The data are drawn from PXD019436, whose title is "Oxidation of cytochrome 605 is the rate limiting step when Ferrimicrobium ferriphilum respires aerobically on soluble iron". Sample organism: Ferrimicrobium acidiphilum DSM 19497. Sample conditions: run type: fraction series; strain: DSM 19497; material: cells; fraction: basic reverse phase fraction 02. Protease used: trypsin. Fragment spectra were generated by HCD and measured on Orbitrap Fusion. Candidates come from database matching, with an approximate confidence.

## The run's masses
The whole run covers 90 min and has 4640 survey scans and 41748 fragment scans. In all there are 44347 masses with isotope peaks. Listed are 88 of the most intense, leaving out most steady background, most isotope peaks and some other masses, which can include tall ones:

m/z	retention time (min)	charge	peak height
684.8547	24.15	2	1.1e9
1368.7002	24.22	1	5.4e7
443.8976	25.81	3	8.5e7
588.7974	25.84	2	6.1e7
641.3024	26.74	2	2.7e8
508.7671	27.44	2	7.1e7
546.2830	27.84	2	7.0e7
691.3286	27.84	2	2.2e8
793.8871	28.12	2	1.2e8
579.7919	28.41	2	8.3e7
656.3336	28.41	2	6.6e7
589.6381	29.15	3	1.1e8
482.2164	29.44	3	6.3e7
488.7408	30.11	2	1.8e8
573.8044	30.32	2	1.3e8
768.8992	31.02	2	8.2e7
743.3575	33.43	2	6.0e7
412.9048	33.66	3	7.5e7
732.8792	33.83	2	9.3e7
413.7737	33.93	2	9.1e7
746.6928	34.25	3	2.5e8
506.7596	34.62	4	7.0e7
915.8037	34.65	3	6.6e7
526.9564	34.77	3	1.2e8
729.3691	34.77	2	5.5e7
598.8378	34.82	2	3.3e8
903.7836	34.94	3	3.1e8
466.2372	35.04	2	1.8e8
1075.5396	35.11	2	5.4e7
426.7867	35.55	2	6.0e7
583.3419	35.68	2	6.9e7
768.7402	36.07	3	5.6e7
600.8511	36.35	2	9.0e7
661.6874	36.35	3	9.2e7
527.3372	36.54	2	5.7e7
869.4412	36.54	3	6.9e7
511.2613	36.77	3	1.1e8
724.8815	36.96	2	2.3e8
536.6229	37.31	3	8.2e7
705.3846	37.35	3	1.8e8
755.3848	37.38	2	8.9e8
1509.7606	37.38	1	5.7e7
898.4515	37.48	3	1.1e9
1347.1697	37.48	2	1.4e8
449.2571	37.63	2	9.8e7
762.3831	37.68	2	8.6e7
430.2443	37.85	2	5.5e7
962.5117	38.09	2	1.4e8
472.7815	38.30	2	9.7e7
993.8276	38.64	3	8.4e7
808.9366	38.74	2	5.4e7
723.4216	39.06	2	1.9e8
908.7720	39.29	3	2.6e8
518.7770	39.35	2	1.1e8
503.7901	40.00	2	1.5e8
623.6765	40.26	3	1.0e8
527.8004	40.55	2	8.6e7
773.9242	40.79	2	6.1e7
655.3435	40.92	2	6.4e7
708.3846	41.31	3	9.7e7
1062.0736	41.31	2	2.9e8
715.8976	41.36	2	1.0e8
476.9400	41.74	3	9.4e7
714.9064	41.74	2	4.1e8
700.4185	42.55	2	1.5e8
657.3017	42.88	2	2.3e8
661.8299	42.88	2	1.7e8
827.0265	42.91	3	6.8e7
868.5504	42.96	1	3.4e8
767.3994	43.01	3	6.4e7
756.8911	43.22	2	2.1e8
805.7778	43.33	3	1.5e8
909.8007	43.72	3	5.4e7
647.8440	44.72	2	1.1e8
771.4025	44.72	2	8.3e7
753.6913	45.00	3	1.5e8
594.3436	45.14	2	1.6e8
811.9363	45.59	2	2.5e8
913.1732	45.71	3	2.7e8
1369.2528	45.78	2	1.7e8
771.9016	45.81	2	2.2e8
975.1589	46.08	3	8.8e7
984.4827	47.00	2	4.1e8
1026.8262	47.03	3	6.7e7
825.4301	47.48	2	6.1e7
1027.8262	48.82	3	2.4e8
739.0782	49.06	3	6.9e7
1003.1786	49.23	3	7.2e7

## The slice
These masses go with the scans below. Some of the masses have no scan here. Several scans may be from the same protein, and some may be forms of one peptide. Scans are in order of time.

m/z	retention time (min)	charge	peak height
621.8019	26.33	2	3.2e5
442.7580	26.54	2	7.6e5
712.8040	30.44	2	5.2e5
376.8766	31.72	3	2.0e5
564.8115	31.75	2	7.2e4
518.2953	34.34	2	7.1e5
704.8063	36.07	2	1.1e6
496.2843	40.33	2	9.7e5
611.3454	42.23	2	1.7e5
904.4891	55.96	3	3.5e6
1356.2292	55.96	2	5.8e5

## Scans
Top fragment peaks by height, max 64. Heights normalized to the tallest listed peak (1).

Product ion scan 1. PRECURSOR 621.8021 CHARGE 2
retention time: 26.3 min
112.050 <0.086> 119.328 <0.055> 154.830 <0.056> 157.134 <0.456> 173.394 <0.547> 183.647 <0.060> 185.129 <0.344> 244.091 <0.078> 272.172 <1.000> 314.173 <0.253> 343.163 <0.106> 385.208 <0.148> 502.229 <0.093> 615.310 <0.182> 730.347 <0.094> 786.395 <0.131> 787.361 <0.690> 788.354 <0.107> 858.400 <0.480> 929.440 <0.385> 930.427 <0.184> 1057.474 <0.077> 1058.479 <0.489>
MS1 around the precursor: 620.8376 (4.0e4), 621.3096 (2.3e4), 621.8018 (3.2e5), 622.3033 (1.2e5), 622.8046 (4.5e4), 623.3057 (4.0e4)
Proposed peptide: AIEAAGDIDN[Deamidated]PR, probability 0.99
From: Proline iminopeptidase (fpaP, A0A0D8FUQ1)
Annotation:
112.050 <0.086> [?] 119.328 <0.055> [?] 154.830 <0.056> [?] 157.134 <0.456> [a2] 173.394 <0.547> [?] 183.647 <0.060> [?] 185.129 <0.344> [b2] 244.091 <0.078> [?] 272.172 <1.000> [y2] 314.173 <0.253> [b3] 343.163 <0.106> [?] 385.208 <0.148> [b4] 502.229 <0.093> [y4] 615.310 <0.182> [y5] 730.347 <0.094> [y6] 786.395 <0.131> [?] 787.361 <0.690> [y7] 788.354 <0.107> [?] 858.400 <0.480> [y8] 929.440 <0.385> [y9] 930.427 <0.184> [?] 1057.474 <0.077> [?] 1058.479 <0.489> [y10]

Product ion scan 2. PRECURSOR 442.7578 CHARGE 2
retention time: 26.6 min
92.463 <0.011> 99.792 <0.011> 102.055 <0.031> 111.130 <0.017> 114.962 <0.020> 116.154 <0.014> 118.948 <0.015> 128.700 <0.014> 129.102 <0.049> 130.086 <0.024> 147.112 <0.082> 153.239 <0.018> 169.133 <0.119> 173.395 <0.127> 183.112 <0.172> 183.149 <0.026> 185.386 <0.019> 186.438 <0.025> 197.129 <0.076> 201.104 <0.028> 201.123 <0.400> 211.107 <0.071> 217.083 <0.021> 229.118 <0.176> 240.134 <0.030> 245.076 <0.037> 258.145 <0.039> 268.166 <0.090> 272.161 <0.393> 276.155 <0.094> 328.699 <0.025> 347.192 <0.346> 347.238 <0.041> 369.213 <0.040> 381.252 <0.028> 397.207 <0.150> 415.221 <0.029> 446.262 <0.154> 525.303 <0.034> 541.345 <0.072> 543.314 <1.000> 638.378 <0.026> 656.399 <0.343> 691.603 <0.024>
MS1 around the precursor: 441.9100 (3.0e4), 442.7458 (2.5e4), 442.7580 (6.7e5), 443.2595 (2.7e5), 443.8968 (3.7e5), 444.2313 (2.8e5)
Proposed peptide: EVLPVAEK, probability 0.99
From: General stress protein 69 (yhdN2, A0A0D8FV13)
Annotation:
92.463 <0.011> [?] 99.792 <0.011> [?] 102.055 <0.031> [a1] 111.130 <0.017> [?] 114.962 <0.020> [?] 116.154 <0.014> [?] 118.948 <0.015> [?] 128.700 <0.014> [?] 129.102 <0.049> [y1-H2O] 130.086 <0.024> [y1-NH3] 147.112 <0.082> [y1] 153.239 <0.018> [?] 169.133 <0.119> [internal PV-CO] 173.395 <0.127> [?] 183.112 <0.172> [?] 183.149 <0.026> [?] 185.386 <0.019> [?] 186.438 <0.025> [?] 197.129 <0.076> [internal PV] 201.104 <0.028> [?] 201.123 <0.400> [a2] 211.107 <0.071> [b2-H2O] 217.083 <0.021> [?] 229.118 <0.176> [b2] 240.134 <0.030> [?] 245.076 <0.037> [?] 258.145 <0.039> [y2-H2O] 268.166 <0.090> [internal PVA] 272.161 <0.393> [y5++] 276.155 <0.094> [y2] 328.699 <0.025> [y6++] 347.192 <0.346> [y3] 347.238 <0.041> [?] 369.213 <0.040> [?] 381.252 <0.028> [internal LPVA] 397.207 <0.150> [internal PVAE] 415.221 <0.029> [?] 446.262 <0.154> [y4] 525.303 <0.034> [y5-H2O] 541.345 <0.072> [?] 543.314 <1.000> [y5] 638.378 <0.026> [?] 656.399 <0.343> [y6] 691.603 <0.024> [?]

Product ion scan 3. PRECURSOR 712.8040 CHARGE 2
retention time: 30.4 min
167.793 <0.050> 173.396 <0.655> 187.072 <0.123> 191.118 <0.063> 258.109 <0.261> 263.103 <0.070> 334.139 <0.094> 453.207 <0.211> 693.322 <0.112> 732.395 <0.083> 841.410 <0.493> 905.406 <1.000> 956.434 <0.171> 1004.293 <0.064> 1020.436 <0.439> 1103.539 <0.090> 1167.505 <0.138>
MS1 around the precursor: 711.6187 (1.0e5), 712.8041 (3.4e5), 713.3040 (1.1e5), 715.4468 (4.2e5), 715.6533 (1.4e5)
Proposed peptide: ADAFDPDEM[Oxidation]IER, probability 0.90
From: Uncharacterized protein (FEAC_24330, A0A0D8FU85)
Annotation:
167.793 <0.050> [?] 173.396 <0.655> [?] 187.072 <0.123> [b2] 191.118 <0.063> [?] 258.109 <0.261> [b3] 263.103 <0.070> [internal FD] 334.139 <0.094> [internal DAF] 453.207 <0.211> [y7++] 693.322 <0.112> [y5] 732.395 <0.083> [?] 841.410 <0.493> [y7-CH4SO] 905.406 <1.000> [y7] 956.434 <0.171> [y8-CH4SO] 1004.293 <0.064> [?] 1020.436 <0.439> [y8] 1103.539 <0.090> [?] 1167.505 <0.138> [y9]

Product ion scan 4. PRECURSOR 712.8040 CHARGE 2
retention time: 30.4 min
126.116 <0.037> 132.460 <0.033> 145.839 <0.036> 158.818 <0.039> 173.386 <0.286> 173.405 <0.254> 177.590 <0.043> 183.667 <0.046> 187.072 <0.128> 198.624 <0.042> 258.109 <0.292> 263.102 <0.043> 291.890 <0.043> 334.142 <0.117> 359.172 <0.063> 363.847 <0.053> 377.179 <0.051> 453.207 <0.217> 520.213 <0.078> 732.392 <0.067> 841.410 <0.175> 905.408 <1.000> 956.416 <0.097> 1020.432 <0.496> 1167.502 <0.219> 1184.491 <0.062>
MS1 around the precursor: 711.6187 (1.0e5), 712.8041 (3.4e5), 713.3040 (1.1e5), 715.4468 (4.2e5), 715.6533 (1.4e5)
The same precursor as scan 3 and at about the same time. The peaks in common include scan 3's b2, b3, y7, y7++, y8 and y9.
Proposed peptide: ADAFDPDEM[Oxidation]IER, probability 0.90
From: Uncharacterized protein (FEAC_24330, A0A0D8FU85)
Annotation:
126.116 <0.037> [?] 132.460 <0.033> [?] 145.839 <0.036> [?] 158.818 <0.039> [?] 173.386 <0.286> [?] 173.405 <0.254> [?] 177.590 <0.043> [?] 183.667 <0.046> [?] 187.072 <0.128> [b2] 198.624 <0.042> [?] 258.109 <0.292> [b3] 263.102 <0.043> [internal FD] 291.890 <0.043> [?] 334.142 <0.117> [internal DAF] 359.172 <0.063> [?] 363.847 <0.053> [?] 377.179 <0.051> [?] 453.207 <0.217> [y7++] 520.213 <0.078> [?] 732.392 <0.067> [?] 841.410 <0.175> [y7-CH4SO] 905.408 <1.000> [y7] 956.416 <0.097> [?] 1020.432 <0.496> [y8] 1167.502 <0.219> [y9] 1184.491 <0.062> [?]

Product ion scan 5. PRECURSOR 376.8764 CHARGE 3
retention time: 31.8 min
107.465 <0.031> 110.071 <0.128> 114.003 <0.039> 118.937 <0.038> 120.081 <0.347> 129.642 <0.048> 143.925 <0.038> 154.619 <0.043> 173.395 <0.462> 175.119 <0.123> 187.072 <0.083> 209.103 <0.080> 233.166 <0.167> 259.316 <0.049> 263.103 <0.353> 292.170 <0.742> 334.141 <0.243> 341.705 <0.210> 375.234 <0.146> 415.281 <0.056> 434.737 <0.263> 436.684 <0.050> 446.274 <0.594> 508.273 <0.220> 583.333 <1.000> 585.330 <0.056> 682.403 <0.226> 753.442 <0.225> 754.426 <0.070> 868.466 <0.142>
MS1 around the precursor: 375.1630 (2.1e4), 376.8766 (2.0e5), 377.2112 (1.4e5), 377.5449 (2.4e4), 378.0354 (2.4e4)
Proposed peptide: IFDAVHASLR, probability 0.99
From: L-glyceraldehyde 3-phosphate reductase (gpr3, A0A0D8FSN1)
Annotation:
107.465 <0.031> [?] 110.071 <0.128> [Imm-H] 114.003 <0.039> [?] 118.937 <0.038> [?] 120.081 <0.347> [Imm-F] 129.642 <0.048> [?] 143.925 <0.038> [?] 154.619 <0.043> [?] 173.395 <0.462> [?] 175.119 <0.123> [y1] 187.072 <0.083> [internal DA] 209.103 <0.080> [internal HA] 233.166 <0.167> [a2] 259.316 <0.049> [?] 263.103 <0.353> [internal FD] 292.170 <0.742> [y5++] 334.141 <0.243> [internal FDA] 341.705 <0.210> [y6++] 375.234 <0.146> [y3] 415.281 <0.056> [?] 434.737 <0.263> [y8++] 436.684 <0.050> [?] 446.274 <0.594> [y4] 508.273 <0.220> [y9++] 583.333 <1.000> [y5] 585.330 <0.056> [?] 682.403 <0.226> [y6] 753.442 <0.225> [y7] 754.426 <0.070> [?] 868.466 <0.142> [y8]

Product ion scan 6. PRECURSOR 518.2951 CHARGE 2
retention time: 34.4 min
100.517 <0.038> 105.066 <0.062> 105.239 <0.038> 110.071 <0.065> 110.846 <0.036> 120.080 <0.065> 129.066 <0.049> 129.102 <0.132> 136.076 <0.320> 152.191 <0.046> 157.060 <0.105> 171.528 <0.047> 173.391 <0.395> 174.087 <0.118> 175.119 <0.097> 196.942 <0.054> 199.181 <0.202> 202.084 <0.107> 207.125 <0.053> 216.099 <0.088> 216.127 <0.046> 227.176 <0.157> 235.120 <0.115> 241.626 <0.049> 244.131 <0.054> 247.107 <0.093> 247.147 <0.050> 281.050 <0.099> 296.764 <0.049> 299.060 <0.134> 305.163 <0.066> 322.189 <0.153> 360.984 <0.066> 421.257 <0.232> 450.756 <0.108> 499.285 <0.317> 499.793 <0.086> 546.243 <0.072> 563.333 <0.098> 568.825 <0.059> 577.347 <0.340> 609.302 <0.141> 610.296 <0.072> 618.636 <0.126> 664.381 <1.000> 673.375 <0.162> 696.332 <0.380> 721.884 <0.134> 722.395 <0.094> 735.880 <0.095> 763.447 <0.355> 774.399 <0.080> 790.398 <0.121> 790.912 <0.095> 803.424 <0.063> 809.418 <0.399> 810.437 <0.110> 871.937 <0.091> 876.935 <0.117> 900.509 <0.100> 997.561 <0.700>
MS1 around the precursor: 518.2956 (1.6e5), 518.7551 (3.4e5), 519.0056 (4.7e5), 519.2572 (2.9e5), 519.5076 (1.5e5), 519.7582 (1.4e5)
Proposed peptide: no reliable match

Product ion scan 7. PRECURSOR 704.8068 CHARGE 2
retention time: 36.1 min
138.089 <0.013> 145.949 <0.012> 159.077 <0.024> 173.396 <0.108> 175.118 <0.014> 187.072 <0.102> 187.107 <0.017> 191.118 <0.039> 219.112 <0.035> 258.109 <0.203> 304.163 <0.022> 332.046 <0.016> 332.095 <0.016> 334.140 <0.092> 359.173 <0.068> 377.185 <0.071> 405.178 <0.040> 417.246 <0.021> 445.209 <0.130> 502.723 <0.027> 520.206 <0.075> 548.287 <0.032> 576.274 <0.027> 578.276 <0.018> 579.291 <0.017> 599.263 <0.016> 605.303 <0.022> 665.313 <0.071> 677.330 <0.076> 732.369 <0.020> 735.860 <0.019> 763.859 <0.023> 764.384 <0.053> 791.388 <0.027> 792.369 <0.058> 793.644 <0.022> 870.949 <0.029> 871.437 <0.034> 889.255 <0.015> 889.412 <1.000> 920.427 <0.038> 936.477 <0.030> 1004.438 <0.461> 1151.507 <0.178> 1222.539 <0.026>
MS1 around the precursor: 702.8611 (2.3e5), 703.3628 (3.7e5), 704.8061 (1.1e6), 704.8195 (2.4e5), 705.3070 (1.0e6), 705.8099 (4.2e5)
Against scan 3, this peptide measures about 15.99 Da lighter. Shared peaks include scan 3's b2 and b3. Shifted by that mass, divided by the ion's charge: scan 3's y5 to 677.330, y7 to 889.412, y7++ to 445.209, y8 to 1004.438, y9 to 1151.507.
Proposed peptide: ADAFDPDEMIER, probability 0.99
From: Uncharacterized protein (FEAC_24330, A0A0D8FU85)
Annotation:
138.089 <0.013> [?] 145.949 <0.012> [?] 159.077 <0.024> [a2] 173.396 <0.108> [?] 175.118 <0.014> [y1] 187.072 <0.102> [b2] 187.107 <0.017> [?] 191.118 <0.039> [internal AF-CO] 219.112 <0.035> [internal AF] 258.109 <0.203> [b3] 304.163 <0.022> [y2] 332.046 <0.016> [?] 332.095 <0.016> [?] 334.140 <0.092> [internal DAF] 359.173 <0.068> [?] 377.185 <0.071> [a4] 405.178 <0.040> [b4] 417.246 <0.021> [y3] 445.209 <0.130> [y7++] 502.723 <0.027> [y8++] 520.206 <0.075> [b5] 548.287 <0.032> [y4] 576.274 <0.027> [?] 578.276 <0.018> [?] 579.291 <0.017> [?] 599.263 <0.016> [?] 605.303 <0.022> [?] 665.313 <0.071> [?] 677.330 <0.076> [y5] 732.369 <0.020> [?] 735.860 <0.019> [?] 763.859 <0.023> [?] 764.384 <0.053> [?] 791.388 <0.027> [?] 792.369 <0.058> [?] 793.644 <0.022> [?] 870.949 <0.029> [?] 871.437 <0.034> [?] 889.255 <0.015> [?] 889.412 <1.000> [y7] 920.427 <0.038> [?] 936.477 <0.030> [?] 1004.438 <0.461> [y8] 1151.507 <0.178> [y9] 1222.539 <0.026> [y10]

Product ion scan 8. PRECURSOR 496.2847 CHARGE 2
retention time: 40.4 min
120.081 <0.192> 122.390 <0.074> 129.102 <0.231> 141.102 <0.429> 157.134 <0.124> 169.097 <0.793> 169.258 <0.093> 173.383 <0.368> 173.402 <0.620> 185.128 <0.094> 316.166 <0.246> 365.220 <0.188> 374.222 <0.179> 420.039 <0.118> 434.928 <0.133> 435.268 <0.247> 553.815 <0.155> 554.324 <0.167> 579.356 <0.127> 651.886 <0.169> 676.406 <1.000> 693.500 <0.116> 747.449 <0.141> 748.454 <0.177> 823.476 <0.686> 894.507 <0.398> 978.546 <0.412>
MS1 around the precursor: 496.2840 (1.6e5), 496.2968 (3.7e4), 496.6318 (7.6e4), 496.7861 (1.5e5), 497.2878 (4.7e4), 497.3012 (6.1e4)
Proposed peptide: PAFPTLFAK, probability 0.99
From: Ureidoglycolate lyase (FEAC_00460, A0A0D8FY25)
Annotation:
120.081 <0.192> [Imm-F] 122.390 <0.074> [?] 129.102 <0.231> [y1-H2O] 141.102 <0.429> [a2] 157.134 <0.124> [?] 169.097 <0.793> [b2] 169.258 <0.093> [?] 173.383 <0.368> [?] 173.402 <0.620> [?] 185.128 <0.094> [?] 316.166 <0.246> [b3] 365.220 <0.188> [y3] 374.222 <0.179> [?] 420.039 <0.118> [?] 434.928 <0.133> [?] 435.268 <0.247> [?] 553.815 <0.155> [?] 554.324 <0.167> [?] 579.356 <0.127> [y5] 651.886 <0.169> [?] 676.406 <1.000> [y6] 693.500 <0.116> [?] 747.449 <0.141> [?] 748.454 <0.177> [?] 823.476 <0.686> [y7] 894.507 <0.398> [y8] 978.546 <0.412> [?]

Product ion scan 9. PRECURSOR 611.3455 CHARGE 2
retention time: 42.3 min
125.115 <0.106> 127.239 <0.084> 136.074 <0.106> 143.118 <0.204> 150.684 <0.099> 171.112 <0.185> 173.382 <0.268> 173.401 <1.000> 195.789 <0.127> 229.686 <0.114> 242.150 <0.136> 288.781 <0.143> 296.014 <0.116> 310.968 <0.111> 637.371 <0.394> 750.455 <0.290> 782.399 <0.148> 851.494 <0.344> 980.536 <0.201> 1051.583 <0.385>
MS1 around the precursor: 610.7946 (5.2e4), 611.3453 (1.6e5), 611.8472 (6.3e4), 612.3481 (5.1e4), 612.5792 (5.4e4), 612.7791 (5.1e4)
Proposed peptide: GIAETIVYLSR, probability 0.99
From: Ureidoglycolate lyase (FEAC_00460, A0A0D8FY25)
Annotation:
125.115 <0.106> [?] 127.239 <0.084> [?] 136.074 <0.106> [Imm-Y] 143.118 <0.204> [a2] 150.684 <0.099> [?] 171.112 <0.185> [b2] 173.382 <0.268> [?] 173.401 <1.000> [?] 195.789 <0.127> [?] 229.686 <0.114> [?] 242.150 <0.136> [b3] 288.781 <0.143> [?] 296.014 <0.116> [?] 310.968 <0.111> [?] 637.371 <0.394> [y5] 750.455 <0.290> [y6] 782.399 <0.148> [?] 851.494 <0.344> [y7] 980.536 <0.201> [y8] 1051.583 <0.385> [y9]

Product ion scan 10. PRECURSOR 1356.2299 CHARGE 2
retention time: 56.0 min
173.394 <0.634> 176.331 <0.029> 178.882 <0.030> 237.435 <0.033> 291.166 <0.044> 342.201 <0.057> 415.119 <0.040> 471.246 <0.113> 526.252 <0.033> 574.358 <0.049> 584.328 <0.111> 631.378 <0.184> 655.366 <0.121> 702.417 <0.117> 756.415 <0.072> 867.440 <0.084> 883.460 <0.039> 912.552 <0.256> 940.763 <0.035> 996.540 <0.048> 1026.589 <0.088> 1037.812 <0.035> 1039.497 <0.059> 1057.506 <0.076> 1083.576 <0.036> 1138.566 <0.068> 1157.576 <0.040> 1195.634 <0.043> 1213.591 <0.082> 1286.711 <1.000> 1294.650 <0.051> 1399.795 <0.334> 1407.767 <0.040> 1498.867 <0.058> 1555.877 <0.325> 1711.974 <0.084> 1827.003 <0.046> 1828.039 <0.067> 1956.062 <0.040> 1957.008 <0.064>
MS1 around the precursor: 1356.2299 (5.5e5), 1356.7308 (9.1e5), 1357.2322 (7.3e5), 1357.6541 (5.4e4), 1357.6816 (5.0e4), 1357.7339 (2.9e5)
Proposed peptide: DLLELATEDGVGVIPYNPIAGGLLSGK, probability 0.99
From: L-glyceraldehyde 3-phosphate reductase (gpr3, A0A0D8FSN1)
Annotation:
173.394 <0.634> [?] 176.331 <0.029> [?] 178.882 <0.030> [?] 237.435 <0.033> [?] 291.166 <0.044> [y3] 342.201 <0.057> [b3] 415.119 <0.040> [?] 471.246 <0.113> [b4] 526.252 <0.033> [?] 574.358 <0.049> [y6] 584.328 <0.111> [b5] 631.378 <0.184> [y7] 655.366 <0.121> [b6] 702.417 <0.117> [y8] 756.415 <0.072> [b7] 867.440 <0.084> [b8-H2O] 883.460 <0.039> [?] 912.552 <0.256> [y10] 940.763 <0.035> [?] 996.540 <0.048> [?] 1026.589 <0.088> [y11] 1037.812 <0.035> [?] 1039.497 <0.059> [b10-H2O] 1057.506 <0.076> [b10] 1083.576 <0.036> [?] 1138.566 <0.068> [b11-H2O] 1157.576 <0.040> [?] 1195.634 <0.043> [?] 1213.591 <0.082> [b12] 1286.711 <1.000> [y13] 1294.650 <0.051> [b13-H2O] 1399.795 <0.334> [y14] 1407.767 <0.040> [?] 1498.867 <0.058> [y15] 1555.877 <0.325> [y16] 1711.974 <0.084> [y18] 1827.003 <0.046> [y19] 1828.039 <0.067> [?] 1956.062 <0.040> [y20] 1957.008 <0.064> [?]

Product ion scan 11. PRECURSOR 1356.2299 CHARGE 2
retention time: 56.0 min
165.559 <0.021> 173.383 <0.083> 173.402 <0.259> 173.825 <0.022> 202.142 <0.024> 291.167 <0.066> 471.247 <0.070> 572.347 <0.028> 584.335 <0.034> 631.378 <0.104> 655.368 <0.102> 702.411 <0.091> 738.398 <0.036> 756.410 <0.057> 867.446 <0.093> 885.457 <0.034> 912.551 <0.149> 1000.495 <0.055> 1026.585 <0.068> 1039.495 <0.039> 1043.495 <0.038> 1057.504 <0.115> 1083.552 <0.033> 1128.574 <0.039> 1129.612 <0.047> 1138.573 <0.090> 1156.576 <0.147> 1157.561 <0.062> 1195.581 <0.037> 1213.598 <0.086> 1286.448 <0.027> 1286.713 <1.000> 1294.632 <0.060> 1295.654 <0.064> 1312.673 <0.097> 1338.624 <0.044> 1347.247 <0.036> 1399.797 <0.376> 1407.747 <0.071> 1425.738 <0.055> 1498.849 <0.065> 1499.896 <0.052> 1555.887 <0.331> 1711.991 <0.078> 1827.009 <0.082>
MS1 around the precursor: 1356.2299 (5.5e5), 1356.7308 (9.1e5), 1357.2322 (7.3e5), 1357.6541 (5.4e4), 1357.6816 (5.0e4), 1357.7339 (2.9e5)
The same precursor as scan 10 and at about the same time. The peaks in common include that scan's y10, y11, y13, y14, y15, y16, y18 and y19.
Proposed peptide: DLLELATEDGVGVIPYNPIAGGLLSGK, probability 0.99
From: L-glyceraldehyde 3-phosphate reductase (gpr3, A0A0D8FSN1)
Annotation:
165.559 <0.021> [?] 173.383 <0.083> [?] 173.402 <0.259> [?] 173.825 <0.022> [?] 202.142 <0.024> [?] 291.167 <0.066> [y3] 471.247 <0.070> [b4] 572.347 <0.028> [?] 584.335 <0.034> [b5] 631.378 <0.104> [y7] 655.368 <0.102> [b6] 702.411 <0.091> [y8] 738.398 <0.036> [b7-H2O] 756.410 <0.057> [b7] 867.446 <0.093> [b8-H2O] 885.457 <0.034> [b8] 912.551 <0.149> [y10] 1000.495 <0.055> [b9] 1026.585 <0.068> [y11] 1039.495 <0.039> [b10-H2O] 1043.495 <0.038> [?] 1057.504 <0.115> [b10] 1083.552 <0.033> [?] 1128.574 <0.039> [a11] 1129.612 <0.047> [?] 1138.573 <0.090> [b11-H2O] 1156.576 <0.147> [b11] 1157.561 <0.062> [?] 1195.581 <0.037> [b12-H2O] 1213.598 <0.086> [b12] 1286.448 <0.027> [?] 1286.713 <1.000> [y13] 1294.632 <0.060> [?] 1295.654 <0.064> [?] 1312.673 <0.097> [b13] 1338.624 <0.044> [?] 1347.247 <0.036> [p-H2O++] 1399.797 <0.376> [y14] 1407.747 <0.071> [b14-H2O] 1425.738 <0.055> [b14] 1498.849 <0.065> [y15] 1499.896 <0.052> [?] 1555.887 <0.331> [y16] 1711.991 <0.078> [y18] 1827.009 <0.082> [y19]

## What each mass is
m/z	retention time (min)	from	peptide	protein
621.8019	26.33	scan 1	AIEAAGDIDN[Deamidated]PR	fpaP
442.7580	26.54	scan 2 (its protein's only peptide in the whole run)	EVLPVAEK	yhdN2 (rests on one peptide)
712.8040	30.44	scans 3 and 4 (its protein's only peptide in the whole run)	ADAFDPDEM[Oxidation]IER	Uncharacterized protein (A0A0D8FU85) (rests on one peptide)
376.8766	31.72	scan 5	IFDAVHASLR	gpr3
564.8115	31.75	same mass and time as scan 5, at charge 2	IFDAVHASLR	gpr3
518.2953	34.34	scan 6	unknown	-
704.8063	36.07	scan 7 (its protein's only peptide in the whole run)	ADAFDPDEMIER	Uncharacterized protein (A0A0D8FU85) (rests on one peptide)
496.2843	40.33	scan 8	PAFPTLFAK	Ureidoglycolate lyase (A0A0D8FY25)
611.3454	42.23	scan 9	GIAETIVYLSR	Ureidoglycolate lyase (A0A0D8FY25)
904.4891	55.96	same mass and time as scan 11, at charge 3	DLLELATEDGVGVIPYNPIAGGLLSGK	gpr3
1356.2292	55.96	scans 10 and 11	DLLELATEDGVGVIPYNPIAGGLLSGK	gpr3

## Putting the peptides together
- Scans 5, 10 and 11: 2 peptides of L-glyceraldehyde 3-phosphate reductase (gpr3, A0A0D8FSN1). These scans cover residues 106-115 and 197-223 of its 332 residues.
- Scans 8 and 9: 2 peptides of Ureidoglycolate lyase (FEAC_00460, A0A0D8FY25). These scans cover residues 89-97 and 215-225 of its 281 residues.